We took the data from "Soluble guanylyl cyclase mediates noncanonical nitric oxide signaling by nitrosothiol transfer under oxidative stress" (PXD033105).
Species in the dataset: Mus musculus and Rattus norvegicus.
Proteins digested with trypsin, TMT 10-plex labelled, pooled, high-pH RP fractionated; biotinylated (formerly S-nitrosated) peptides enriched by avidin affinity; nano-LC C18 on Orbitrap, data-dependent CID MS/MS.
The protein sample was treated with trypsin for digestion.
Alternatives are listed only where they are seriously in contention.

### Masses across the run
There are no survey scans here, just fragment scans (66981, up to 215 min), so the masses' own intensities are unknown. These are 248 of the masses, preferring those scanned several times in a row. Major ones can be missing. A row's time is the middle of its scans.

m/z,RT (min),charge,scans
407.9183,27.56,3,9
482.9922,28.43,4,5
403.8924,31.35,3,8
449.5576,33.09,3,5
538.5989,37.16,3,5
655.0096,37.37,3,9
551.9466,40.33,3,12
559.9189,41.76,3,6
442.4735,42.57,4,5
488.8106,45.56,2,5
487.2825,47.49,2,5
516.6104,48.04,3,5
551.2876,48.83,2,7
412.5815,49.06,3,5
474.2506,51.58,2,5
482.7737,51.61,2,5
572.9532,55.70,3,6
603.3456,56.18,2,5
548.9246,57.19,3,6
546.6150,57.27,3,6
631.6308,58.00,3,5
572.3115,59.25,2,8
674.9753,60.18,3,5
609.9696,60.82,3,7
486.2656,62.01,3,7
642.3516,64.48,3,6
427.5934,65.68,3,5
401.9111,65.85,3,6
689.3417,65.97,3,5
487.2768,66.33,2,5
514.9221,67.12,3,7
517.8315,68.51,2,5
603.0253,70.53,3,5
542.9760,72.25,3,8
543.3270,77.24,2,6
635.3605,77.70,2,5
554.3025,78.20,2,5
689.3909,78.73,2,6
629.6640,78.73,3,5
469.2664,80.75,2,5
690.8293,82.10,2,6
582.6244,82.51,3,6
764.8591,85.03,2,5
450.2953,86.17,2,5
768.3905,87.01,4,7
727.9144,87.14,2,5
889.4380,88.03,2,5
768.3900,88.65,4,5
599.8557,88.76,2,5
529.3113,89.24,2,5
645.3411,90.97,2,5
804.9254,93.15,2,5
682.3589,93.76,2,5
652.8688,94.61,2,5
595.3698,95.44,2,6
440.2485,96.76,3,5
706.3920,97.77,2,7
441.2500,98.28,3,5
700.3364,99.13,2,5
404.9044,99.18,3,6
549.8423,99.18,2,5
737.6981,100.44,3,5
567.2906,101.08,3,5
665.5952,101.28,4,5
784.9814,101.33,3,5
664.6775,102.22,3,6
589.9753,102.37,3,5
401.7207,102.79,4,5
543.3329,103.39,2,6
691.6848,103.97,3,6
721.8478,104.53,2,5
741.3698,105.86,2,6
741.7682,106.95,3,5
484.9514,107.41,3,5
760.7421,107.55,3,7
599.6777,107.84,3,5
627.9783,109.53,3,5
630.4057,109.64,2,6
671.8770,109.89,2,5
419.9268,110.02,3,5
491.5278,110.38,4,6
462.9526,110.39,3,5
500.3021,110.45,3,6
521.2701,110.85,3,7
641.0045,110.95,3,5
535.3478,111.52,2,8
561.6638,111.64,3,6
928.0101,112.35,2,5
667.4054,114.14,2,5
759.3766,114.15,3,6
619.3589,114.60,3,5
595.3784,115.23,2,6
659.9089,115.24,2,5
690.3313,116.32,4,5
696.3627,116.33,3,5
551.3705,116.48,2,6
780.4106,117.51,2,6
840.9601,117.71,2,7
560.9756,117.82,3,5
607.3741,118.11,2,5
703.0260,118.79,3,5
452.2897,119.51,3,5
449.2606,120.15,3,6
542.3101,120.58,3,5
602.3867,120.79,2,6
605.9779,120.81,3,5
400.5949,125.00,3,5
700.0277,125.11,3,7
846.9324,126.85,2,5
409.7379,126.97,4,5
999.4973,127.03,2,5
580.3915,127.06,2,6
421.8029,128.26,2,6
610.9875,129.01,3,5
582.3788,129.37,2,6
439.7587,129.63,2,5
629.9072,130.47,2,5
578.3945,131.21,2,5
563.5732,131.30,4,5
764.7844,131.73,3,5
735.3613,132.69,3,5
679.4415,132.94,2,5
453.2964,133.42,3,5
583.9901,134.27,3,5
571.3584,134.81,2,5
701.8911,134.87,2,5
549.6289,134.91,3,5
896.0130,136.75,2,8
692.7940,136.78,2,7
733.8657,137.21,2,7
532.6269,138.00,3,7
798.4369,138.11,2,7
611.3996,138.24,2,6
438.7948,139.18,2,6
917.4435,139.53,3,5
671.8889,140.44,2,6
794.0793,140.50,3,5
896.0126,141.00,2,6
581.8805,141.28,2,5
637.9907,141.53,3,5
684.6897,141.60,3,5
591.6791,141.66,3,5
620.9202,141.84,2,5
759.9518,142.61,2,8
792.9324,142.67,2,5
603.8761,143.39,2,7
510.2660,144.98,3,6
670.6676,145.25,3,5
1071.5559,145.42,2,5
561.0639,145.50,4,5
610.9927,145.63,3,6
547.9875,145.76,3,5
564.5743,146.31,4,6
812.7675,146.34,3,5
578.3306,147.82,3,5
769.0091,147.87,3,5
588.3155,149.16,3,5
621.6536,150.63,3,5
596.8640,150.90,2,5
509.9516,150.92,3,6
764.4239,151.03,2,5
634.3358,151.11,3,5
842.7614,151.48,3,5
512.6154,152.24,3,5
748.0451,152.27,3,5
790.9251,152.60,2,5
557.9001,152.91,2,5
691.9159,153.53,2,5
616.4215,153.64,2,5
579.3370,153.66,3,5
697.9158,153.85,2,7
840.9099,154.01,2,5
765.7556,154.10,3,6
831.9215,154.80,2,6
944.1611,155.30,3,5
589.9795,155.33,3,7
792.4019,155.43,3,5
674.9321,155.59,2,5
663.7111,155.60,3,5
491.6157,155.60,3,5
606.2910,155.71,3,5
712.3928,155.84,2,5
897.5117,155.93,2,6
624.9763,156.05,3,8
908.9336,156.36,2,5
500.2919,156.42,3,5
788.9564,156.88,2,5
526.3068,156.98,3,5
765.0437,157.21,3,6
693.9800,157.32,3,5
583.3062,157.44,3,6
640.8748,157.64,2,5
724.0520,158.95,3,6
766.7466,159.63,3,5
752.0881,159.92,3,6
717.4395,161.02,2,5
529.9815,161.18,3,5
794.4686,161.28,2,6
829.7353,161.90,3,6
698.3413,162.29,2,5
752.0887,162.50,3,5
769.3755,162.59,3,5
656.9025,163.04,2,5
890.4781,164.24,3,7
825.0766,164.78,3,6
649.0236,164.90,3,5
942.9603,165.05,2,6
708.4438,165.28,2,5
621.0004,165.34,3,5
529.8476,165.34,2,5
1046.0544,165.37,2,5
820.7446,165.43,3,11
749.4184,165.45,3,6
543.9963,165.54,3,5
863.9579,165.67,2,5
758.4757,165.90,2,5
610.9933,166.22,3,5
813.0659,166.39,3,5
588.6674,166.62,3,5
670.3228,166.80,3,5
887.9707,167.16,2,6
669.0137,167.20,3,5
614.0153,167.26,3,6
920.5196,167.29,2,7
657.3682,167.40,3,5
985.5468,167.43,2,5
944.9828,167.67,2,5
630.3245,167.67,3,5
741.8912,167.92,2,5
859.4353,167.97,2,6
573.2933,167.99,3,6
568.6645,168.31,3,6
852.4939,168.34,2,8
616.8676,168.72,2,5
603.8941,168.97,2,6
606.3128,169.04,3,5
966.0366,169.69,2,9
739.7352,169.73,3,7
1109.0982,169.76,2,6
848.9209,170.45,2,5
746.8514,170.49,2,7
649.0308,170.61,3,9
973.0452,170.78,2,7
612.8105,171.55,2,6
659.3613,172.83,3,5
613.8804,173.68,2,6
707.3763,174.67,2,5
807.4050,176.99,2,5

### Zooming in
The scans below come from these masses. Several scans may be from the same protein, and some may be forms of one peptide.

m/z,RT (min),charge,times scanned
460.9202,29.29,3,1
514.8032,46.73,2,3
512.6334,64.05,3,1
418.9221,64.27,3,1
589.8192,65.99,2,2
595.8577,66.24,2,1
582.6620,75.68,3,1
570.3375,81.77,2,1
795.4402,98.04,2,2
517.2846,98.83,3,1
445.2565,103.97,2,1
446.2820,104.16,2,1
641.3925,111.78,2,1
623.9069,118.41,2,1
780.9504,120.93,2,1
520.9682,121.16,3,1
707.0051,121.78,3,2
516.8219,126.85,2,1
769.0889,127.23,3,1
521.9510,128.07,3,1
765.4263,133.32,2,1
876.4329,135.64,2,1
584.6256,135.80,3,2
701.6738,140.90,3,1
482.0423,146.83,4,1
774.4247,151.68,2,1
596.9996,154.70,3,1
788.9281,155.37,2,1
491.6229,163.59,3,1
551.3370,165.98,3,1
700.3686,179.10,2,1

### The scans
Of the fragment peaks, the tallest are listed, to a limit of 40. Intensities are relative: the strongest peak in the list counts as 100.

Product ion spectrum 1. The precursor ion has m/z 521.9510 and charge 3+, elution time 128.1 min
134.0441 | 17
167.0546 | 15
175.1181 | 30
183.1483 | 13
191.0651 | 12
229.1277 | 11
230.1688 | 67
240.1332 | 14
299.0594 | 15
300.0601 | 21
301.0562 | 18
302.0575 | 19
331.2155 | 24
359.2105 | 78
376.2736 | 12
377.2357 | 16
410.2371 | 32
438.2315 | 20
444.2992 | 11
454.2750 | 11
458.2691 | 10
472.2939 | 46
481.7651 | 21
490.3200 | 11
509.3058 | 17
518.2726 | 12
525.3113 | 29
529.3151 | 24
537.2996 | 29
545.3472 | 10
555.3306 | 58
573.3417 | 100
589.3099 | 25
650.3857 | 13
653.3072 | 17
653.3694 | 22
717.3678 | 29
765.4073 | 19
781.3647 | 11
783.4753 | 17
Peak labels: 175.1181 [y1 +R] | 653.3072 [y5] | 781.3647 [y6 +Q] | 359.2105 [b1 +(tmt)-E] | 472.2939 [b2 +L] | 573.3417 [b3 +T] | 783.4753 [b5 +PL] | 518.2726 [y4-64] | 589.3099 [y5-64] | 717.3678 [y6-64] | 555.3306 [b3-18] | 331.2155 [a1] | 444.2992 [a2] | 545.3472 [a3] | 410.2371 [int(PLQA)] | 230.1688 [whole tag]
Possible sequences: {"(tmt)-ELTPLQAM(ox)M(ox)LR": "confident"}

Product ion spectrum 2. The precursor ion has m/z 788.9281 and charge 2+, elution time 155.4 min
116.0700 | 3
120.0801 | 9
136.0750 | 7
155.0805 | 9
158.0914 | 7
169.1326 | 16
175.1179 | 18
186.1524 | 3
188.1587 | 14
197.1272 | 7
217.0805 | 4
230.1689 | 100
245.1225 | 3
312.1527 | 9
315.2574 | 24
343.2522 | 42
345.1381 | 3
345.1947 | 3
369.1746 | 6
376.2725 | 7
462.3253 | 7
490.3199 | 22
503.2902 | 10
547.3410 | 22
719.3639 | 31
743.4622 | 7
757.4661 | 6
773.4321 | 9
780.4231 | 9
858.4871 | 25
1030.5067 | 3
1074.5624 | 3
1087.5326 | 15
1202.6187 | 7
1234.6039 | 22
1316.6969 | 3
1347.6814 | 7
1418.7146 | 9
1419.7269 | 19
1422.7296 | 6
Peak labels: 175.1179 [y1 +R] | 503.2902 [y4 +QLS] | 719.3639 [y6 +SE] | 1030.5067 [y9 +PVD] | 1087.5326 [y10 +G] | 1234.6039 [y11 +F] | 343.2522 [b1 +(tmt)-L] | 490.3199 [b2 +F] | 547.3410 [b3 +G] | 743.4622 [b5 +PV] | 858.4871 [b6 +D] | 1074.5624 [b8 +SE] | 1202.6187 [b9 +Q] | 158.0914 [y1-17] | 245.1225 [y2-17] | 315.2574 [a1] | 462.3253 [a2] | 155.0805 [int(GP)] | 169.1326 [int(PV-28)] | 197.1272 [int(PV)] | 217.0805 [int(SE)] | 312.1527 [int(PVD)] | 345.1381 [int(SEQ)] | 369.1746 [int(GPVD)] | 120.0801 [imm(F)] | 230.1689 [whole tag]
Possible sequences: {"(tmt)-LFGPVDSEQLSR": "confident"}

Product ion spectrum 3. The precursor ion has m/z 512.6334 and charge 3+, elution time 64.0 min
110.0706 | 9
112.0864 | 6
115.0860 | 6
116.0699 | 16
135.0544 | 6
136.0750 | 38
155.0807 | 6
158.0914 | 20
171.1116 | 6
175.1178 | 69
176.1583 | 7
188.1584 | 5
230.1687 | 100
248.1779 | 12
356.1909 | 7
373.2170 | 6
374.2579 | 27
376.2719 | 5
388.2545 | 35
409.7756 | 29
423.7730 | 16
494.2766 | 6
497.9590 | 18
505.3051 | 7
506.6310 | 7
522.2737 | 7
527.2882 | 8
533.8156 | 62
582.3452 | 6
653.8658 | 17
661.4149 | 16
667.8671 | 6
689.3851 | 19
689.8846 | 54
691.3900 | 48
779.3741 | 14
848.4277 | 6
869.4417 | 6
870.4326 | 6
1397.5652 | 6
Peak labels: 175.1178 [y1 +R] | 373.2170 [y3 +PT] | 527.2882 [y5 +GP] | 848.4277 [y8 +SAY] | 388.2545 [b3(2+) +(tmt)-K(tmt)TS] | 423.7730 [b4(2+) +A] | 505.3051 [b5(2+) +Y] | 533.8156 [b6(2+) +G] | 582.3452 [b7(2+) +P] | 158.0914 [y1-17] | 356.1909 [y3-17] | 506.6310 [precursor-18(3+)] | 112.0864 [imm(R-17)] | 136.0750 [imm(Y)] | 230.1687 [whole tag]
Possible sequences: {"(tmt)-K(tmt)TSAYGPPTR": "confident"}

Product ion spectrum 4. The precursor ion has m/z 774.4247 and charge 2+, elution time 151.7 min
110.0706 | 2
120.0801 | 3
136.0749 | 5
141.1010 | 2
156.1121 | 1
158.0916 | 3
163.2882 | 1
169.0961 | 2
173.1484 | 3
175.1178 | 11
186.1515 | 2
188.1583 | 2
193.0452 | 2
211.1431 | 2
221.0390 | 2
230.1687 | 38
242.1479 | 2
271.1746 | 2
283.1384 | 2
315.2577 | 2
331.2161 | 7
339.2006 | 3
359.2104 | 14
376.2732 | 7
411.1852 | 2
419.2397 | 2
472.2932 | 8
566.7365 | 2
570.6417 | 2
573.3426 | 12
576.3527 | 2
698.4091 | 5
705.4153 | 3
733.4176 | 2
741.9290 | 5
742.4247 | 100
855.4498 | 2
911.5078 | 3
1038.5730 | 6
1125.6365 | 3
Compared with scan 1, the neutral mass is about 16.00 Da lighter. Shared peaks include that scan's b1, b2, b3 and y1.
Peak labels: 175.1178 [y1 +R] | 419.2397 [y3 +ML] | 359.2104 [b1 +(tmt)-E] | 472.2932 [b2 +L] | 573.3426 [b3 +T] | 158.0916 [y1-17] | 271.1746 [y2-17] | 911.5078 [y8-64] | 1125.6365 [y10-64] | 331.2161 [a1] | 742.4247 [precursor-64(2+)] | 339.2006 [int(PLQ)] | 230.1687 [whole tag]
Possible sequences: {"(tmt)-ELTPLQAM(ox)MLR": "fairly confident"}

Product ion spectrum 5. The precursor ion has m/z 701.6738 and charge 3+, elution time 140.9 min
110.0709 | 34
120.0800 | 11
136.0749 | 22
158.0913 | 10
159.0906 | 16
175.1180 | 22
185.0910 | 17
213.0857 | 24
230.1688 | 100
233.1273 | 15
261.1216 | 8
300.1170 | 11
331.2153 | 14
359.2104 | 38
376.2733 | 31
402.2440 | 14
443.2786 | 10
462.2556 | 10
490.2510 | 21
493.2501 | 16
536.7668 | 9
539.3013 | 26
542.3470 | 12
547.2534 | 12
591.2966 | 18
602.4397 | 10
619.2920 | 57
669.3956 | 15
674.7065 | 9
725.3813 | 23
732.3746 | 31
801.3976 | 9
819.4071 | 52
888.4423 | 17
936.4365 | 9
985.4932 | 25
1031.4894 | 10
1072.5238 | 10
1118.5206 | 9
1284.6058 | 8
Peak labels: 175.1180 [y1 +R] | 402.2440 [y3 +QV] | 539.3013 [y4 +H] | 725.3813 [y5 +W] | 888.4423 [y6 +Y] | 985.4932 [y7 +P] | 493.2501 [y7(2+)] | 1072.5238 [y8 +S] | 536.7668 [y8(2+)] | 1284.6058 [y10 +PD] | 359.2104 [b1 +(tmt)-E] | 490.2510 [b2 +M] | 619.2920 [b3 +E] | 732.3746 [b4 +L] | 819.4071 [b5 +S] | 1031.4894 [b7 +PD] | 1118.5206 [b8 +S] | 158.0913 [y1-17] | 801.3976 [b5-18] | 331.2153 [a1] | 462.2556 [a2] | 591.2966 [a3] | 185.0910 [int(SP)] | 213.0857 [int(PD)] | 233.1273 [int(PY-28)] | 261.1216 [int(PY)] | 300.1170 [int(SPD)] | 110.0709 [imm(H)] | 136.0749 [imm(Y)] | 159.0906 [imm(W)] | 230.1688 [whole tag]
Possible sequences: {"(tmt)-EMELSPDSPYWHQVR": "confident"}

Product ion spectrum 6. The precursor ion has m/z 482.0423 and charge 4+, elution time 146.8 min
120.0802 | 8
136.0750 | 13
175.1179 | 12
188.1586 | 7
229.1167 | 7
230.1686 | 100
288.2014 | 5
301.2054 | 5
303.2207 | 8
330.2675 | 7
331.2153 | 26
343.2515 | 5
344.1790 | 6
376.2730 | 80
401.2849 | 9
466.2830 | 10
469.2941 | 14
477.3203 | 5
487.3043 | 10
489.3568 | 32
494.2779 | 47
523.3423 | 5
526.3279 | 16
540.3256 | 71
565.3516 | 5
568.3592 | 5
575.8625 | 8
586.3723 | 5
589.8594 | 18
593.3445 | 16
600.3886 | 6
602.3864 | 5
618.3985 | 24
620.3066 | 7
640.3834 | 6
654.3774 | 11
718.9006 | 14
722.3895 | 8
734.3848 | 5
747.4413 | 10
Peak labels: 376.2730 [y1 +K(tmt)] | 489.3568 [y2 +L] | 618.3985 [y3 +E] | 747.4413 [y4 +E] | 602.3864 [y6(2+) +K(tmt)V] | 331.2153 [b1 +(tmt)-T] | 494.2779 [b2 +Y] | 593.3445 [b3 +V] | 722.3895 [b4 +E] | 540.3256 [b5(2+) +K(tmt)] | 589.8594 [b6(2+) +V] | 654.3774 [b7(2+) +E] | 718.9006 [b8(2+) +E] | 600.3886 [y3-18] | 303.2207 [a1] | 466.2830 [a2] | 565.3516 [a3] | 229.1167 [int(VE)] | 469.2941 [int(EK(tmt)-18)] | 487.3043 [int(EK(tmt))] | 568.3592 [int(VEK(tmt)-18)] | 586.3723 [int(VEK(tmt))] | 136.0750 [imm(Y)] | 230.1686 [whole tag]
Possible sequences: {"(tmt)-TYVEK(tmt)VEELK(tmt)": "confident"}

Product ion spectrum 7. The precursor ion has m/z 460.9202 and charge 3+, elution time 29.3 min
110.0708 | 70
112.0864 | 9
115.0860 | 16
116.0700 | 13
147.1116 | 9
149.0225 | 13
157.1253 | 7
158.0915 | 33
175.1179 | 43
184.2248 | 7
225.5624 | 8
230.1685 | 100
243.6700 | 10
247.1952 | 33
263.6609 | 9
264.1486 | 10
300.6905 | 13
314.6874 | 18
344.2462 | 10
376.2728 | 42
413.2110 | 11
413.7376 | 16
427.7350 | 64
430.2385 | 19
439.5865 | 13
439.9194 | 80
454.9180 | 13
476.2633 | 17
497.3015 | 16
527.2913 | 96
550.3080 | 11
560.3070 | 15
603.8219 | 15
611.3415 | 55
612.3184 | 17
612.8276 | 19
Peak labels: 175.1179 [y1 +R] | 430.2385 [y4 +PAS] | 527.2913 [y5 +P] | 264.1486 [y5(2+)] | 314.6874 [b3(2+) +(tmt)-RQN] | 427.7350 [b5(2+) +PE] | 476.2633 [b6(2+) +P] | 560.3070 [b8(2+) +PA] | 603.8219 [b9(2+) +S] | 158.0915 [y1-17] | 413.2110 [y4-17] | 497.3015 [b2-17] | 611.3415 [b3-17] | 454.9180 [precursor-18(3+)] | 112.0864 [imm(R-17)] | 230.1685 [whole tag]
Possible sequences: {"(tmt)-RQNPEPPASR": "confident"}

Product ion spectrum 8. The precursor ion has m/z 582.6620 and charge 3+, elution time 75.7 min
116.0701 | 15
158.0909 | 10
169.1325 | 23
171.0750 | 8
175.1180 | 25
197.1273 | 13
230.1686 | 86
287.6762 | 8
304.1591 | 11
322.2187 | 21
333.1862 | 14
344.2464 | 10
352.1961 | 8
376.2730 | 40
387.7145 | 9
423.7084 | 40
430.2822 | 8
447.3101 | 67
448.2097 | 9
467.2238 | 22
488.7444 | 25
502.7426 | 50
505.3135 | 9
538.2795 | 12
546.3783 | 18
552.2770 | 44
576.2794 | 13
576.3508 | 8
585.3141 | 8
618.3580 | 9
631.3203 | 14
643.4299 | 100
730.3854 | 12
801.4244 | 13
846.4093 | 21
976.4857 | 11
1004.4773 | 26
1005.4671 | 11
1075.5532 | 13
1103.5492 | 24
Peak labels: 376.2730 [y1 +K(tmt)] | 447.3101 [y2 +A] | 546.3783 [y3 +V] | 643.4299 [y4 +P] | 322.2187 [y4(2+)] | 846.4093 [b5] | 423.7084 [b5(2+)] | 467.2238 [b6(2+) +S] | 1004.4773 [b7 +A] | 502.7426 [b7(2+)] | 1103.5492 [b8 +V] | 552.2770 [b8(2+)] | 430.2822 [y2-17] | 585.3141 [b3-17] | 976.4857 [a7] | 1075.5532 [a8] | 169.1325 [int(VP-28)] | 197.1273 [int(VP)] | 230.1686 [whole tag]
Possible sequences: {"(tmt)-RSEEDSAVPVAK(tmt)": "confident"}

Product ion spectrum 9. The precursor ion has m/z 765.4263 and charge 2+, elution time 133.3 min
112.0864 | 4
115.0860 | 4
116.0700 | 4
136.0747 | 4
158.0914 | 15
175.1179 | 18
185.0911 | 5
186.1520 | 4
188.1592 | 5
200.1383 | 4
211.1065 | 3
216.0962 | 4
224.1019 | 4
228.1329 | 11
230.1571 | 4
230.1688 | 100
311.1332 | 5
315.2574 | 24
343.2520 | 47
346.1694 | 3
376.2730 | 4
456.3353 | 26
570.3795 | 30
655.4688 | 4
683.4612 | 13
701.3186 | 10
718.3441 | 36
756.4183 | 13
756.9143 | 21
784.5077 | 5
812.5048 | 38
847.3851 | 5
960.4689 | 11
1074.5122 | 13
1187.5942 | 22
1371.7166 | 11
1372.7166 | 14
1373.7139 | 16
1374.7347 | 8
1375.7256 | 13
Peak labels: 175.1179 [y1 +R] | 718.3441 [y7] | 847.3851 [y8 +E] | 960.4689 [y9 +L] | 1074.5122 [y10 +N] | 1187.5942 [y11 +L] | 343.2520 [b1 +(tmt)-L] | 456.3353 [b2 +L] | 570.3795 [b3 +N] | 683.4612 [b4 +L] | 812.5048 [b5 +E] | 158.0914 [y1-17] | 701.3186 [y7-17] | 315.2574 [a1] | 655.4688 [a4] | 784.5077 [a5] | 756.4183 [precursor-18(2+)] | 756.9143 [precursor-17(2+)] | 185.0911 [int(PS)] | 200.1383 [int(LN-28)] | 216.0962 [int(SQ)] | 228.1329 [int(LN)] | 112.0864 [imm(R-17)] | 230.1688 [whole tag]
Possible sequences: {"(tmt)-LLNLEPSGSQSR": "confident"}

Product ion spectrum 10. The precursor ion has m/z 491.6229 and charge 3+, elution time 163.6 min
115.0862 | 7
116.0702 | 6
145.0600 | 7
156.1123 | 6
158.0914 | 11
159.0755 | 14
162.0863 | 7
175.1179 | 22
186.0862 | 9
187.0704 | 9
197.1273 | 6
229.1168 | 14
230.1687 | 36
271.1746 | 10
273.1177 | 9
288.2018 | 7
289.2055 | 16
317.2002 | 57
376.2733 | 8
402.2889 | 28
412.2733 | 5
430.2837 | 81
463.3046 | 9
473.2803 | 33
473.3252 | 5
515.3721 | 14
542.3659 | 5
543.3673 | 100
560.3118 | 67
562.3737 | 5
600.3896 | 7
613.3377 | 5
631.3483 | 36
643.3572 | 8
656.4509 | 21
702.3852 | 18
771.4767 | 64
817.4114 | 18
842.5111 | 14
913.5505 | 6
Peak labels: 175.1179 [y1 +R] | 288.2018 [y2 +L] | 473.2803 [y4 +GQ] | 560.3118 [y5 +S] | 631.3483 [y6 +A] | 702.3852 [y7 +A] | 817.4114 [y8 +D] | 317.2002 [b1 +(tmt)-S] | 430.2837 [b2 +L] | 543.3673 [b3 +L] | 656.4509 [b4 +L] | 771.4767 [b5 +D] | 842.5111 [b6 +A] | 913.5505 [b7 +A] | 158.0914 [y1-17] | 271.1746 [y2-17] | 613.3377 [y6-18] | 412.2733 [b2-18] | 289.2055 [a1] | 402.2889 [a2] | 515.3721 [a3] | 145.0600 [int(SG)] | 159.0755 [int(AS)] | 186.0862 [int(GQ)] | 187.0704 [int(DA)] | 229.1168 [int(LD)] | 273.1177 [int(SGQ)] | 230.1687 [whole tag]
Possible sequences: {"(tmt)-SLLLDAASGQLR": "confident"}

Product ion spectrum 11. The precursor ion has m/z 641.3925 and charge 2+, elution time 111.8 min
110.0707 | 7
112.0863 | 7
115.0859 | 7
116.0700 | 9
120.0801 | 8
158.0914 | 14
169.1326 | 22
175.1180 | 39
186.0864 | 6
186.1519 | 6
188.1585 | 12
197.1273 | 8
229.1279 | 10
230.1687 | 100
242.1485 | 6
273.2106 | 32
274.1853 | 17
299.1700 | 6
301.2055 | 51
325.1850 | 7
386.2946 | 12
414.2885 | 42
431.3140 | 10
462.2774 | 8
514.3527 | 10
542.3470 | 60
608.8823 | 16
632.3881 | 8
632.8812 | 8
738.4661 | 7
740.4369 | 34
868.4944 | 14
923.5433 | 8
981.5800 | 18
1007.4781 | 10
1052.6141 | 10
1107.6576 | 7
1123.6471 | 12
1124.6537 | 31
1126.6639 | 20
Peak labels: 175.1180 [y1 +R] | 740.4369 [y7] | 868.4944 [y8 +Q] | 981.5800 [y9 +L] | 301.2055 [b1 +(tmt)-A] | 414.2885 [b2 +L] | 542.3470 [b3 +Q] | 738.4661 [b5 +PV] | 923.5433 [b7 +QG] | 1107.6576 [b9 +LA] | 158.0914 [y1-17] | 229.1279 [y2-17] | 273.2106 [a1] | 386.2946 [a2] | 514.3527 [a3] | 632.3881 [precursor-18(2+)] | 632.8812 [precursor-17(2+)] | 169.1326 [int(PV-28)] | 186.0864 [int(QG)] | 197.1273 [int(PV)] | 242.1485 [int(LQ)] | 299.1700 [int(QGL)] | 325.1850 [int(QPV)] | 112.0863 [imm(R-17)] | 230.1687 [whole tag]
Possible sequences: {"(tmt)-ALQPVQGLAR": "confident"}

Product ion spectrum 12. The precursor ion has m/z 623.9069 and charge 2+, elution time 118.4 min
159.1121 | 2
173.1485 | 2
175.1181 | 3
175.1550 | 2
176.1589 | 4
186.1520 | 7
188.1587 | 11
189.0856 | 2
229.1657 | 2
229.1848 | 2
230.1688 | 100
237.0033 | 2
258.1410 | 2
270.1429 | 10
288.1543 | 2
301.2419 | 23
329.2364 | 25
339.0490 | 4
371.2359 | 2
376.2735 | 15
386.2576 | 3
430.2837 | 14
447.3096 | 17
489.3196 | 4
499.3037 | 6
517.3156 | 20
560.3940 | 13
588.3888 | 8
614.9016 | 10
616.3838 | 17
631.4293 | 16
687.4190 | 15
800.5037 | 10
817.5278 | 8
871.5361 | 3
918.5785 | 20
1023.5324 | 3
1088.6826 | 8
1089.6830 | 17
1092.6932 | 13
Peak labels: 376.2735 [y1 +K(tmt)] | 447.3096 [y2 +A] | 560.3940 [y3 +L] | 631.4293 [y4 +A] | 817.5278 [y6 +SV] | 918.5785 [y7 +T] | 329.2364 [b1 +(tmt)-V] | 430.2837 [b2 +T] | 517.3156 [b3 +S] | 616.3838 [b4 +V] | 687.4190 [b5 +A] | 800.5037 [b6 +L] | 871.5361 [b7 +A] | 499.3037 [b3-18] | 301.2419 [a1] | 489.3196 [a3] | 588.3888 [a4] | 614.9016 [precursor-18(2+)] | 189.0856 [int(TS)] | 258.1410 [int(SVA)] | 270.1429 [int(TSV-18)] | 288.1543 [int(TSV)] | 230.1688 [whole tag]
Possible sequences: {"(tmt)-VTSVALAK(tmt)": "confident"}

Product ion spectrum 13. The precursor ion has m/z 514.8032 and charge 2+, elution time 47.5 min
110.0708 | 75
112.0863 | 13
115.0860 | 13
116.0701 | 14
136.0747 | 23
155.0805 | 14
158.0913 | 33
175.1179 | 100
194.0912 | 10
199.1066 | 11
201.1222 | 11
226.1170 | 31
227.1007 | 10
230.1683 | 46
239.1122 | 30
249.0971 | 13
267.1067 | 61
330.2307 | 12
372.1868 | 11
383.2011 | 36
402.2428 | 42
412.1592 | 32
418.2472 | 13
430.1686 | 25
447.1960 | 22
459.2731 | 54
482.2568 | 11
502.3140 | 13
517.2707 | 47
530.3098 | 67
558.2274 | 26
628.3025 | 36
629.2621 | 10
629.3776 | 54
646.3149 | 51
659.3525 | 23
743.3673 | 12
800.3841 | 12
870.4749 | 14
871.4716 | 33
Peak labels: 175.1179 [y1 +R] | 459.2731 [b3 +(tmt)-GAT] | 530.3098 [b4 +A] | 629.3776 [b5 +V] | 158.0913 [y1-17] | 383.2011 [y3-17] | 330.2307 [a2] | 112.0863 [imm(R-17)] | 230.1683 [whole tag]
Possible sequences: {"(tmt)-GATAVPQR": "fairly confident"}

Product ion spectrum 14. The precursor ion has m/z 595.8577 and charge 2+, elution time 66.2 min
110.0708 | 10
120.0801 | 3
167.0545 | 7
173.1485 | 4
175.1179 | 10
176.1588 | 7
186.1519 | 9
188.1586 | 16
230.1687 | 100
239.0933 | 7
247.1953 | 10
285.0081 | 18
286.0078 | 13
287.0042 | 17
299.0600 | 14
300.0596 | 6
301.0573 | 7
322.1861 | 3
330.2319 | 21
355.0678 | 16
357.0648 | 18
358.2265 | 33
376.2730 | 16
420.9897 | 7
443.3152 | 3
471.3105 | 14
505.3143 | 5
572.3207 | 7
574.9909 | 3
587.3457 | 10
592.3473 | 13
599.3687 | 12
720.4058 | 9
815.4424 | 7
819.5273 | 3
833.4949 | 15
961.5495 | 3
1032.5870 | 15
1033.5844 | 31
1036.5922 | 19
Peak labels: 376.2730 [y1 +K(tmt)] | 592.3473 [y3 +ES] | 720.4058 [y5 +GA] | 833.4949 [y6 +L] | 358.2265 [b1 +(tmt)-Q] | 471.3105 [b2 +L] | 599.3687 [b4 +GA] | 815.4424 [b6 +ES] | 330.2319 [a1] | 443.3152 [a2] | 587.3457 [precursor-17(2+)] | 230.1687 [whole tag]
Possible sequences: {"(tmt)-QLGAESK(tmt)": "leaning"}

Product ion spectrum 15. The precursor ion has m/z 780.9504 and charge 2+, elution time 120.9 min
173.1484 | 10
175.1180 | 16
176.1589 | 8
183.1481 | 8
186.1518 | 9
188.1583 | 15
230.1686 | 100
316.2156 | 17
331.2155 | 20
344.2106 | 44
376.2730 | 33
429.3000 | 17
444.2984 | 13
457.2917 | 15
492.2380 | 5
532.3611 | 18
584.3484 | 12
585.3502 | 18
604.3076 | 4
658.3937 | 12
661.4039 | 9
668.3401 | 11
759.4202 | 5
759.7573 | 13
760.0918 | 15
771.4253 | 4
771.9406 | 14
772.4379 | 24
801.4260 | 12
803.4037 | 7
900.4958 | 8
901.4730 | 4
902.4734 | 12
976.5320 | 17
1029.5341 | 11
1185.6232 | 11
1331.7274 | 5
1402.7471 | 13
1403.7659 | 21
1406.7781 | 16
Peak labels: 376.2730 [y1 +K(tmt)] | 532.3611 [y3 +GV] | 661.4039 [y4 +E] | 344.2106 [b1 +(tmt)-N] | 457.2917 [b2 +L] | 585.3502 [b3 +Q] | 801.4260 [b5 +SE] | 900.4958 [b6 +V] | 1029.5341 [b7 +E] | 1185.6232 [b9 +GV] | 316.2156 [a1] | 429.3000 [a2] | 771.9406 [precursor-18(2+)] | 772.4379 [precursor-17(2+)] | 230.1686 [whole tag]
Possible sequences: {"(tmt)-NLQSEVEGVK(tmt)": "confident"}

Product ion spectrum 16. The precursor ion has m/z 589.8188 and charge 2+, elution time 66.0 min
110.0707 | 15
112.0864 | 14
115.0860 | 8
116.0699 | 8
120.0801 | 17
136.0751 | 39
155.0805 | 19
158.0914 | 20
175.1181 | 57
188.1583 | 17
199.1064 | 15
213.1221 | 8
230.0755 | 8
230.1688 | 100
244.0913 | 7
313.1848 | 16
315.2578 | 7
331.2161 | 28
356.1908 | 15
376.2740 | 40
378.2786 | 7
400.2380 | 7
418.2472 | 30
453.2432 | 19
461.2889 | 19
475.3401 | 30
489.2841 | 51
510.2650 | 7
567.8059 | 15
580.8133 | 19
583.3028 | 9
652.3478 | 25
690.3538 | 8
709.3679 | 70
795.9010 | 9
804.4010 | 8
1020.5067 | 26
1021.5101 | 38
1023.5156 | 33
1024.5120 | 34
Peak labels: 175.1181 [y1 +R] | 690.3538 [y6] | 331.2161 [b1 +(tmt)-T] | 418.2472 [b2 +S] | 489.2841 [b3 +A] | 652.3478 [b4 +Y] | 709.3679 [b5 +G] | 158.0914 [y1-17] | 356.1908 [y3-17] | 453.2432 [y4-17] | 510.2650 [y5-17] | 400.2380 [b2-18] | 461.2889 [a3] | 580.8133 [precursor-18(2+)] | 155.0805 [int(GP)] | 199.1064 [int(PT)] | 112.0864 [imm(R-17)] | 136.0751 [imm(Y)] | 230.1688 [whole tag]
Possible sequences: {"(tmt)-TSAYGPPTR": "confident"}

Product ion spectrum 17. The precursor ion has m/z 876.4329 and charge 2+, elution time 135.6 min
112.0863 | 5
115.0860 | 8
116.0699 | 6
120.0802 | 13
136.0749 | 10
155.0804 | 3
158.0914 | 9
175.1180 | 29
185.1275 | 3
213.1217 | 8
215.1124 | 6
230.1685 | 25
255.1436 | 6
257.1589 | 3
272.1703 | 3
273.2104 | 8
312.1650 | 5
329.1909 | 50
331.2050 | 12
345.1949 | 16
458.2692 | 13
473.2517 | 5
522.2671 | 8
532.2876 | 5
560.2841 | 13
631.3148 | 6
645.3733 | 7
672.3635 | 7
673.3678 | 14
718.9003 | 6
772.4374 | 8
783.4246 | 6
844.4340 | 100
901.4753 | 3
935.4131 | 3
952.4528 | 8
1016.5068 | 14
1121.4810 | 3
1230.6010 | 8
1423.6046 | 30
Peak labels: 175.1180 [y1 +R] | 522.2671 [y4 +TM(ox)V] | 345.1949 [b1 +(tmt)-D] | 473.2517 [b2 +Q] | 560.2841 [b3 +S] | 673.3678 [b4 +L] | 772.4374 [b5 +V] | 901.4753 [b6 +E] | 1016.5068 [b7 +D] | 1230.6010 [b9 +VD] | 158.0914 [y1-17] | 257.1589 [y2-17] | 458.2692 [y4-64] | 672.3635 [y6-64] | 532.2876 [a3] | 645.3733 [a4] | 844.4340 [precursor-64(2+)] | 112.0863 [imm(R-17)] | 230.1685 [whole tag]
Possible sequences: {"(tmt)-DQSLVEDVDTM(ox)VR": "confident"}

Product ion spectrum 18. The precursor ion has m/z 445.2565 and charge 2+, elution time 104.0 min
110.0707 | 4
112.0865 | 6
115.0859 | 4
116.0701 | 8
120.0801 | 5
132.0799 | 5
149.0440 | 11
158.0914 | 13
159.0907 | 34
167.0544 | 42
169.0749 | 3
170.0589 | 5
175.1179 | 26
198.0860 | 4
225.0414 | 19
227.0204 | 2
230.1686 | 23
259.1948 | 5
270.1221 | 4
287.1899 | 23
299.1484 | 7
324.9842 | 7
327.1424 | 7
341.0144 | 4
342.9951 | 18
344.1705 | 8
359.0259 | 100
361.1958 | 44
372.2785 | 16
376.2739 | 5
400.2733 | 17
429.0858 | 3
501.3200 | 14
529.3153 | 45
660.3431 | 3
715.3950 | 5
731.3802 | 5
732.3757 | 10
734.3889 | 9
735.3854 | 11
Peak labels: no assignments
Possible sequences: no reliable match

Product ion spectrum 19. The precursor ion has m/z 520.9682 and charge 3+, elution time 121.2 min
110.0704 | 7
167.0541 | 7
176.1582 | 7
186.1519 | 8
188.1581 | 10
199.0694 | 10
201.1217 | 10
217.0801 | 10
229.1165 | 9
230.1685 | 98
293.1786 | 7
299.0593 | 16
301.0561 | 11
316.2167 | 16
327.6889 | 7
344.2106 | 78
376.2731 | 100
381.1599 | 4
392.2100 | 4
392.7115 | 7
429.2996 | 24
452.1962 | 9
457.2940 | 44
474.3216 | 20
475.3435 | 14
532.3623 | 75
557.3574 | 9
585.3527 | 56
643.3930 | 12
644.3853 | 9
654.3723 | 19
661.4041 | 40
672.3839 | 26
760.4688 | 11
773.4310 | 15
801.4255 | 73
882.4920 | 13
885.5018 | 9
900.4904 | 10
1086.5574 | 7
The same neutral mass as scan 15, at another charge and at about the same time. Recurring here: that scan's b1, b2, b3, b5, b6, y1, y3 and y4.
Peak labels: 376.2731 [y1 +K(tmt)] | 475.3435 [y2 +V] | 532.3623 [y3 +G] | 661.4041 [y4 +E] | 760.4688 [y5 +V] | 344.2106 [b1 +(tmt)-N] | 457.2940 [b2 +L] | 585.3527 [b3 +Q] | 672.3839 [b4 +S] | 801.4255 [b5 +E] | 900.4904 [b6 +V] | 1086.5574 [b8 +EG] | 643.3930 [y4-18] | 654.3723 [b4-18] | 316.2167 [a1] | 429.2996 [a2] | 557.3574 [a3] | 644.3853 [a4] | 773.4310 [a5] | 199.0694 [int(SE-18)] | 201.1217 [int(EV-28)] | 217.0801 [int(SE)] | 229.1165 [int(EV)] | 230.1685 [whole tag]
Possible sequences: {"(tmt)-NLQSEVEGVK(tmt)": "confident"}

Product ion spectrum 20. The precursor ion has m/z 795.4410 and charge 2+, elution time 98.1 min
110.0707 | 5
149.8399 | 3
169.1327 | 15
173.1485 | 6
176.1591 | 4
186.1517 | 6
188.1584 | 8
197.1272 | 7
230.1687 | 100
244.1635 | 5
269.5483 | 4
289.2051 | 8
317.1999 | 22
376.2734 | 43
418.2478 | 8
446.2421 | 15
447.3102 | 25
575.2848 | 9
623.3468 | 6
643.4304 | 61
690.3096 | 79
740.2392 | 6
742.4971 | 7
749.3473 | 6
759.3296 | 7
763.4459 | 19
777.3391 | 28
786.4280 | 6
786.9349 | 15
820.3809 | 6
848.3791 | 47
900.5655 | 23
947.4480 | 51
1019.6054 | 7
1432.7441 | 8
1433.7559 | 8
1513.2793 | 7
Compared with scan 8, the neutral mass is about 156.10 Da lighter. Shared peaks include that scan's y1, y2 and y4. Moved by the same mass: that scan's b5 to 690.3096 (b4 here), b7 to 848.3791 (b6 here), b8 to 947.4480 (b7 here).
Peak labels: 376.2734 [y1 +K(tmt)] | 447.3102 [y2 +A] | 643.4304 [y4 +PV] | 742.4971 [y5 +V] | 900.5655 [y7 +SA] | 317.1999 [b1 +(tmt)-S] | 446.2421 [b2 +E] | 575.2848 [b3 +E] | 690.3096 [b4 +D] | 777.3391 [b5 +S] | 848.3791 [b6 +A] | 947.4480 [b7 +V] | 759.3296 [b5-18] | 289.2051 [a1] | 418.2478 [a2] | 749.3473 [a5] | 820.3809 [a6] | 786.4280 [precursor-18(2+)] | 169.1327 [int(VP-28)] | 197.1272 [int(VP)] | 230.1687 [whole tag]
Possible sequences: {"(tmt)-SEEDSAVPVAK(tmt)": "confident"}

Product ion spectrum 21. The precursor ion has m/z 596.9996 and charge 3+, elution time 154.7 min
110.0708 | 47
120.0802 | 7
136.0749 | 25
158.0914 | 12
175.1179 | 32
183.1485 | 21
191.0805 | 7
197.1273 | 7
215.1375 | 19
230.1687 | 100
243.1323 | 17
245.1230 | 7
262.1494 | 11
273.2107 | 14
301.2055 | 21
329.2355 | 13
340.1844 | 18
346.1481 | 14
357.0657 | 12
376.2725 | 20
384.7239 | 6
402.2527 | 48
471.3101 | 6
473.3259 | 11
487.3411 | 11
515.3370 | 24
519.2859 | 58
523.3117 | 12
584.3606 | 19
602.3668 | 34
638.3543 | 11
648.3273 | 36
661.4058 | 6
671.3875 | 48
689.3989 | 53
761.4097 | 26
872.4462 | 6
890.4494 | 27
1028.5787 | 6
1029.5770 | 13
Peak labels: 175.1179 [y1 +R] | 262.1494 [y2 +S] | 519.2859 [y5 +GTV] | 648.3273 [y6 +E] | 761.4097 [y7 +L] | 890.4494 [y8 +E] | 301.2055 [b1 +(tmt)-A] | 402.2527 [b2 +T] | 515.3370 [b3 +I] | 602.3668 [b4 +S] | 689.3989 [b5 +S] | 1028.5787 [b8 +PLE] | 158.0914 [y1-17] | 245.1230 [y2-17] | 872.4462 [y8-18] | 584.3606 [b4-18] | 671.3875 [b5-18] | 273.2107 [a1] | 487.3411 [a3] | 661.4058 [a5] | 197.1273 [int(TI-18)] | 215.1375 [int(TI)] | 243.1323 [int(LE)] | 340.1844 [int(PLE)] | 230.1687 [whole tag]
Possible sequences: {"(tmt)-ATISSPLELEGTVSR": "confident"}

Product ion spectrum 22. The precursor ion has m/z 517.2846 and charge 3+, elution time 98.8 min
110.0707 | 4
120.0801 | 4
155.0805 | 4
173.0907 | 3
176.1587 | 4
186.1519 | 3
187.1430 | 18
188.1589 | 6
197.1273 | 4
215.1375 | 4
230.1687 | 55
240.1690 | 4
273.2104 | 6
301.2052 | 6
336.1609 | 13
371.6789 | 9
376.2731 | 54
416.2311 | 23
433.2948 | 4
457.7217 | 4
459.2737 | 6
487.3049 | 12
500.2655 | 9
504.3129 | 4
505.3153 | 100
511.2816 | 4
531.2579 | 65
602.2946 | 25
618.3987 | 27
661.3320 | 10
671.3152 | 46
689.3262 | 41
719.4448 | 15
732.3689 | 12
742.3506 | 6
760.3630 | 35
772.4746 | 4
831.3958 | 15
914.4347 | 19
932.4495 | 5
Peak labels: 376.2731 [y1 +K(tmt)] | 505.3153 [y2 +E] | 618.3987 [y3 +I] | 719.4448 [y4 +T] | 301.2052 [b1 +(tmt)-A] | 416.2311 [b2 +D] | 531.2579 [b3 +D] | 602.2946 [b4 +A] | 689.3262 [b5 +S] | 760.3630 [b6 +A] | 831.3958 [b7 +A] | 932.4495 [b8 +T] | 487.3049 [y2-18] | 772.4746 [y5-18] | 671.3152 [b5-18] | 742.3506 [b6-18] | 914.4347 [b8-18] | 273.2104 [a1] | 661.3320 [a5] | 732.3689 [a6] | 511.2816 [precursor-18(3+)] | 155.0805 [int(AT-18)] | 173.0907 [int(AT)] | 187.1430 [int(TI-28)] | 197.1273 [int(TI-18)] | 215.1375 [int(TI)] | 230.1687 [whole tag]
Possible sequences: {"(tmt)-ADDASAATIEK(tmt)": "confident"}

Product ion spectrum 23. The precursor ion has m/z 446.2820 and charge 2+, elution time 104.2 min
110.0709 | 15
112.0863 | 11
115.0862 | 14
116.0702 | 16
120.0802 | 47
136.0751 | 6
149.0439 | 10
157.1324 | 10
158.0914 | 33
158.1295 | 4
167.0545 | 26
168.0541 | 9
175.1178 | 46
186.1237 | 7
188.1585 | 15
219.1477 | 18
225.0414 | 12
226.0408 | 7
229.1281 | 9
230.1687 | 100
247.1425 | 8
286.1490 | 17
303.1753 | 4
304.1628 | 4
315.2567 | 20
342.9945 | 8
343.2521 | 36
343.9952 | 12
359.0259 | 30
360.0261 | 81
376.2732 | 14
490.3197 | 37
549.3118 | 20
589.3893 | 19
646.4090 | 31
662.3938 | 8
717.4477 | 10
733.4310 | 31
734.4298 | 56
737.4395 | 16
Peak labels: no assignments
Possible sequences: no confident match

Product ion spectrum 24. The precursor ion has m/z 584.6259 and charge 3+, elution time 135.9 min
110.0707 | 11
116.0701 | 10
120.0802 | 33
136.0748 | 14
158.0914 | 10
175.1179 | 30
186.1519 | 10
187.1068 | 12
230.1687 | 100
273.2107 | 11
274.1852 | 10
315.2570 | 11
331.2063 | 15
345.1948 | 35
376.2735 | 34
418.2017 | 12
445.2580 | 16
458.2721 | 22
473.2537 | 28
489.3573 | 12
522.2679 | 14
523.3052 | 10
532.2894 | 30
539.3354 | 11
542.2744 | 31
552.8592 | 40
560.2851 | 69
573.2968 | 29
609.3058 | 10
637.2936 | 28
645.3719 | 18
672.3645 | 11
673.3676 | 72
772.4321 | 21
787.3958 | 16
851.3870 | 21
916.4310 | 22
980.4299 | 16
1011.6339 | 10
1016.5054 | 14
Same neutral mass as scan 17, at another charge and at about the same time. Shared peaks include scan 17's b1, b2, b3, b4, b5, b7, y1 and y4.
Peak labels: 175.1179 [y1 +R] | 274.1852 [y2 +V] | 522.2679 [y4 +TM(ox)] | 637.2936 [y5 +D] | 851.3870 [y7 +DV] | 980.4299 [y8 +E] | 345.1948 [b1 +(tmt)-D] | 473.2537 [b2 +Q] | 560.2851 [b3 +S] | 673.3676 [b4 +L] | 772.4321 [b5 +V] | 1016.5054 [b7 +ED] | 158.0914 [y1-17] | 458.2721 [y4-64] | 573.2968 [y5-64] | 672.3645 [y6-64] | 916.4310 [y8-64] | 542.2744 [b3-18] | 445.2580 [a2] | 532.2894 [a3] | 645.3719 [a4] | 230.1687 [whole tag]
Possible sequences: {"(tmt)-DQSLVEDVDTM(ox)VR": "confident"}

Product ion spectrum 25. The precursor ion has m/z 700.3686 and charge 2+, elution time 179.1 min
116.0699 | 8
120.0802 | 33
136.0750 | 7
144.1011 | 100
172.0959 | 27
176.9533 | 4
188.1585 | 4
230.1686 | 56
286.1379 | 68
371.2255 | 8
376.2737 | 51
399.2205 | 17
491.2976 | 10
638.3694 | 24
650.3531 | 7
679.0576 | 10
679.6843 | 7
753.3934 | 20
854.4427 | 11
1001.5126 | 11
Peak labels: 376.2737 [y1 +K(tmt)] | 491.2976 [y2 +D] | 638.3694 [y3 +F] | 753.3934 [y4 +D] | 120.0802 [imm(F)] | 230.1686 [whole tag]
Possible sequences: {"(tmt)-MSQADFDK(tmt)": "leaning"}

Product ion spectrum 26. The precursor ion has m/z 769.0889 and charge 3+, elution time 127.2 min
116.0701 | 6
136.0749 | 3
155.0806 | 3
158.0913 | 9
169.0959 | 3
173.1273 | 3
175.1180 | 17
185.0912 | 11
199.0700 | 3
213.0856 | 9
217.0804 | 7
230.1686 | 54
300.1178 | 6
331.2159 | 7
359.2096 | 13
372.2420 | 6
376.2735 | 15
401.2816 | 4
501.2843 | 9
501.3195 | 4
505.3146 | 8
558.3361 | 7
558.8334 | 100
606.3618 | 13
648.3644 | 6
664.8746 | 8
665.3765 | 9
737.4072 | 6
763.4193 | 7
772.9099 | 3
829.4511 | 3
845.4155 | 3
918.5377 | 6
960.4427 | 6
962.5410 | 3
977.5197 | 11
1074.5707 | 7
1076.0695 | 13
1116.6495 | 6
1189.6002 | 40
Peak labels: 175.1180 [y1 +R] | 648.3644 [y6] | 977.5197 [y9 +SEI] | 1189.6002 [y11 +PD] | 359.2096 [b1 +(tmt)-E] | 501.3195 [b5(2+)] | 1116.6495 [b6 +D] | 558.8334 [b6(2+)] | 664.8746 [b8(2+) +PD] | 772.9099 [b10(2+) +SE] | 829.4511 [b11(2+) +I] | 158.0913 [y1-17] | 331.2159 [a1] | 763.4193 [precursor-17(3+)] | 185.0912 [int(DP-28)] | 199.0700 [int(SE-18)] | 213.0856 [int(DP)] | 217.0804 [int(SE)] | 300.1178 [int(PDS)] | 230.1686 [whole tag] | 665.3765 [b8(2+)+i]
Possible sequences: {"(tmt)-EK(tmt)LTADPDSEIATTSLR": "fairly confident"}

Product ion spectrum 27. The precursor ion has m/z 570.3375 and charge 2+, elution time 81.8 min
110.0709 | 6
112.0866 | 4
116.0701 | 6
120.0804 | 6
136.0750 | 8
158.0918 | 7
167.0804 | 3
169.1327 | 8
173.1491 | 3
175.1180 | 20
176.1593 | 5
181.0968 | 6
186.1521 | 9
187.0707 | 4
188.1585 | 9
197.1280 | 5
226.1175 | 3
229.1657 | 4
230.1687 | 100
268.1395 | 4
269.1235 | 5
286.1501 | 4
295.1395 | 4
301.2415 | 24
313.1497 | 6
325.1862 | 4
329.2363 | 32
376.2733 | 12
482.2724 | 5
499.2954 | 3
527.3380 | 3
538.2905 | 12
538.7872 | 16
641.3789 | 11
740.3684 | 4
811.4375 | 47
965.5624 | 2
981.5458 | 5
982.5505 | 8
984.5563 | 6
Peak labels: 175.1180 [y1 +R] | 499.2954 [y4 +PVQ] | 811.4375 [y7 +PTN] | 329.2363 [b1 +(tmt)-V] | 527.3380 [b3 +PT] | 641.3789 [b4 +N] | 965.5624 [b7 +PVQ] | 158.0918 [y1-17] | 286.1501 [y2-17] | 482.2724 [y4-17] | 301.2415 [a1] | 295.1395 [int(PTN-18)] | 313.1497 [int(PTN)] | 325.1862 [int(PVQ)] | 112.0866 [imm(R-17)] | 230.1687 [whole tag]
Possible sequences: {"(tmt)-VPTNPVQR": "fairly confident"}

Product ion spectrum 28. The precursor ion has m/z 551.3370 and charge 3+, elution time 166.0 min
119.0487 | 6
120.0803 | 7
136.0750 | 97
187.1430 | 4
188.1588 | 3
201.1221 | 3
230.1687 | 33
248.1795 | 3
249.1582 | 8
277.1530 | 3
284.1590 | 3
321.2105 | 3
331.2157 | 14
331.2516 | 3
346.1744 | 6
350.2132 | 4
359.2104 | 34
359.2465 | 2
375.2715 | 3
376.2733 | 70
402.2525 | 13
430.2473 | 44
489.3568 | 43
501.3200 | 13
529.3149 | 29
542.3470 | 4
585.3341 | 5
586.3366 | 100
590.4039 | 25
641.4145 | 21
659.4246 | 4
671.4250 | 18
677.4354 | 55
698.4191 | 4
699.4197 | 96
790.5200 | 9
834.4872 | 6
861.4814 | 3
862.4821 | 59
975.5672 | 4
Peak labels: 376.2733 [y1 +K(tmt)] | 489.3568 [y2 +L] | 590.4039 [y3 +T] | 677.4354 [y4 +S] | 790.5200 [y5 +I] | 359.2104 [b1 +(tmt)-E] | 430.2473 [b2 +A] | 529.3149 [b3 +V] | 586.3366 [b4 +G] | 699.4197 [b5 +I] | 862.4821 [b6 +Y] | 975.5672 [b7 +I] | 359.2465 [y1-17] | 659.4246 [y4-18] | 331.2157 [a1] | 402.2525 [a2] | 501.3200 [a3] | 671.4250 [a5] | 834.4872 [a6] | 201.1221 [int(IS)] | 249.1582 [int(IY-28)] | 277.1530 [int(IY)] | 136.0750 [imm(Y)] | 230.1687 [whole tag]
Possible sequences: {"(tmt)-EAVGIYISTLK(tmt)": "confident"}

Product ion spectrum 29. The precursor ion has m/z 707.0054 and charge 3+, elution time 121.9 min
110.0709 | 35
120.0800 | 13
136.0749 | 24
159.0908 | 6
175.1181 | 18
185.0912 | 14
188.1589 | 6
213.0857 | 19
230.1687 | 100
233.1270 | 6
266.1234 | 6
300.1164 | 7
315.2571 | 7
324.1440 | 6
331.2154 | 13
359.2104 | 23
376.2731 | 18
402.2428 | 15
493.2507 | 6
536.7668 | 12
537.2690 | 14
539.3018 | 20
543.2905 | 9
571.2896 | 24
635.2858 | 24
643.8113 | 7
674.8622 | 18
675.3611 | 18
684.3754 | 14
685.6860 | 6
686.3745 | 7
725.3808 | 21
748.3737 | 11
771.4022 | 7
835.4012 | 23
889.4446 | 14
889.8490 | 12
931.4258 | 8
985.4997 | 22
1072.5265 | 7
Against scan 5, the neutral mass is about 15.99 Da heavier. Recurring here: that scan's y1, y3, y4, y5, y7, y7(2+), y8 and y8(2+). Moved by the same mass: that scan's b3 to 635.2858, b4 to 748.3737, b5 to 835.4012.
Peak labels: 175.1181 [y1 +R] | 402.2428 [y3 +QV] | 539.3018 [y4 +H] | 725.3808 [y5 +W] | 985.4997 [y7 +PY] | 493.2507 [y7(2+)] | 1072.5265 [y8 +S] | 536.7668 [y8(2+)] | 359.2104 [b1 +(tmt)-E] | 635.2858 [b3 +M(ox)E] | 748.3737 [b4 +L] | 835.4012 [b5 +S] | 571.2896 [b3-64] | 684.3754 [b4-64] | 771.4022 [b5-64] | 331.2154 [a1] | 185.0912 [int(SP)] | 213.0857 [int(PD)] | 266.1234 [int(HQ)] | 300.1164 [int(SPD)] | 324.1440 [int(WH)] | 110.0709 [imm(H)] | 136.0749 [imm(Y)] | 159.0908 [imm(W)] | 230.1687 [whole tag] | 537.2690 [y8(2+)+i]
Possible sequences: {"(tmt)-EM(ox)ELSPDSPYWHQVR": "confident"}

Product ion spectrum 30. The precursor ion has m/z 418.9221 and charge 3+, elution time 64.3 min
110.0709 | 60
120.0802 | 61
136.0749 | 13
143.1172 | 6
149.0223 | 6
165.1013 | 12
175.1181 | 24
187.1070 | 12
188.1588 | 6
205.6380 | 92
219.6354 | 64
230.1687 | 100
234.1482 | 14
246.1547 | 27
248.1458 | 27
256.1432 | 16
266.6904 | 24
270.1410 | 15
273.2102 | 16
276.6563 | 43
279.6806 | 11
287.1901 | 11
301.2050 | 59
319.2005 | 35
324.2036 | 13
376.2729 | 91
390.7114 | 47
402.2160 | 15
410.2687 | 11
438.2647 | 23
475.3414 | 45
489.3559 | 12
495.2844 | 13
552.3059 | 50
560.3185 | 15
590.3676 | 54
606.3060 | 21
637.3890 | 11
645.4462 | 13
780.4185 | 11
Peak labels: 376.2729 [y1 +K(tmt)] | 475.3414 [y2 +V] | 590.3676 [y3 +D] | 301.2050 [b1 +(tmt)-A] | 438.2647 [b2 +H] | 219.6354 [b2(2+)] | 495.2844 [b3 +G] | 248.1458 [b3(2+)] | 552.3059 [b4 +G] | 276.6563 [b4(2+)] | 780.4185 [b6 +ID] | 390.7114 [b6(2+)] | 273.2102 [a1] | 410.2687 [a2] | 110.0709 [imm(H)] | 230.1687 [whole tag]
Possible sequences: {"(tmt)-AHGGIDVK(tmt)": "confident"}

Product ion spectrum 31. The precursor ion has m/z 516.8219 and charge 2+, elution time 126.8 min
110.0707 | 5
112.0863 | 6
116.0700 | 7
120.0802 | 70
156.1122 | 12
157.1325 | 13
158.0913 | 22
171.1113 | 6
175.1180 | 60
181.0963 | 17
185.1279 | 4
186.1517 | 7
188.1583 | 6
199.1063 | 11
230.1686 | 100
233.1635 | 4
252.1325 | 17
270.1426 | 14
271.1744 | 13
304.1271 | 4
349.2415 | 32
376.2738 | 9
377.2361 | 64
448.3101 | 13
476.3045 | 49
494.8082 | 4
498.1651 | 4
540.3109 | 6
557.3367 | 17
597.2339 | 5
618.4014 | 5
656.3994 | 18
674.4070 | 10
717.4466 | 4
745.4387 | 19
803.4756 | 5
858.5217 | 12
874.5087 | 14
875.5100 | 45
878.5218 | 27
Peak labels: 175.1180 [y1 +R] | 557.3367 [y5] | 656.3994 [y6 +V] | 377.2361 [b1 +(tmt)-F] | 476.3045 [b2 +V] | 674.4070 [b4 +PT] | 745.4387 [b5 +A] | 858.5217 [b6 +L] | 158.0913 [y1-17] | 271.1744 [y2-17] | 540.3109 [y5-17] | 349.2415 [a1] | 448.3101 [a2] | 717.4466 [a5] | 157.1325 [int(AL-28)] | 171.1113 [int(PT-28)] | 181.0963 [int(PT-18)] | 185.1279 [int(AL)] | 199.1063 [int(PT)] | 252.1325 [int(PTA-18)] | 270.1426 [int(PTA)] | 112.0863 [imm(R-17)] | 120.0802 [imm(F)] | 230.1686 [whole tag]
Possible sequences: {"(tmt)-FVPTALR": "fairly confident"}

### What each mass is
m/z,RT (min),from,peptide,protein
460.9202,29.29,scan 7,(tmt)-RQNPEPPASR,Plbd2
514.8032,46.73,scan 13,(tmt)-GATAVPQR,Wbp11
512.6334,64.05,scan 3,(tmt)-K(tmt)TSAYGPPTR,Wbp11
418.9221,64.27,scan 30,(tmt)-AHGGIDVK(tmt),Plbd2
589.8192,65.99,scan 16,(tmt)-TSAYGPPTR,Wbp11
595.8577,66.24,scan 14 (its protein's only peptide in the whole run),(tmt)-QLGAESK(tmt) (uncertain),"Gprin3, if the peptide is right (rests on one peptide)"
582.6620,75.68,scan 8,(tmt)-RSEEDSAVPVAK(tmt),Wbp11
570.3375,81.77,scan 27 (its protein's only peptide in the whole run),(tmt)-VPTNPVQR,Rpusd4 (rests on one peptide)
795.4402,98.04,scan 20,(tmt)-SEEDSAVPVAK(tmt),Wbp11
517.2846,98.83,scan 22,(tmt)-ADDASAATIEK(tmt),Wbp11
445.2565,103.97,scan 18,unknown,-
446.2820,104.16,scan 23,unknown,-
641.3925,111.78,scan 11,(tmt)-ALQPVQGLAR,Borcs6
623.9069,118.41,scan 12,(tmt)-VTSVALAK(tmt),Plbd2
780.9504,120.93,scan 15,(tmt)-NLQSEVEGVK(tmt),Vamp8
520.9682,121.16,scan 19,(tmt)-NLQSEVEGVK(tmt),Vamp8
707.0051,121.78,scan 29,(tmt)-EM(ox)ELSPDSPYWHQVR,Plbd2
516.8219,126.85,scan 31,(tmt)-FVPTALR,Wbp11 (or a close relative)
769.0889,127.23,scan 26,(tmt)-EK(tmt)LTADPDSEIATTSLR,Pias2 (or a close relative)
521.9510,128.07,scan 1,(tmt)-ELTPLQAM(ox)M(ox)LR,Wbp11
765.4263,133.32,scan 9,(tmt)-LLNLEPSGSQSR,Supv3l1
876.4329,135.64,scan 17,(tmt)-DQSLVEDVDTM(ox)VR,Plbd2
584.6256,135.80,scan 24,(tmt)-DQSLVEDVDTM(ox)VR,Plbd2
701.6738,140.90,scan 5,(tmt)-EMELSPDSPYWHQVR,Plbd2
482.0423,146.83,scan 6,(tmt)-TYVEK(tmt)VEELK(tmt),Dbi
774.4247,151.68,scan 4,(tmt)-ELTPLQAM(ox)MLR,Wbp11
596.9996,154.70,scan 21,(tmt)-ATISSPLELEGTVSR,Borcs6
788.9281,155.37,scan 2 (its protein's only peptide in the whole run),(tmt)-LFGPVDSEQLSR,Cdkn1a (rests on one peptide)
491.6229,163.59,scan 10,(tmt)-SLLLDAASGQLR,Plbd2
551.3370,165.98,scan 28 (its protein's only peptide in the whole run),(tmt)-EAVGIYISTLK(tmt),Ahsa1 (rests on one peptide)
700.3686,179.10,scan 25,(tmt)-MSQADFDK(tmt) (uncertain),"Dbi, if the peptide is right"

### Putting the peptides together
- Scans 1, 3, 4, 8, 13, 16, 20, 22 and 31: 8 peptides of WW domain-binding protein 11 (Wbp11, Q5PQQ2, Rattus norvegicus). These scans cover residues 169-178, 326-336, 546-556, 578-584 and 591-610 of its 641 residues. 1 of the peptides could also come from a close relative.
- Scans 5, 7, 10, 12, 17, 24, 29 and 30: 6 peptides of Putative phospholipase B-like 2 (Plbd2, Q4QQW8, Rattus norvegicus). These scans cover residues 47-56, 59-70, 165-179, 461-473 and 523-538 of its 585 residues.
- Scans 11 and 21: 2 peptides of BLOC-1-related complex subunit 6 (Borcs6, Q66H43, Rattus norvegicus). These scans cover residues 200-214 and 334-343 of its 360 residues.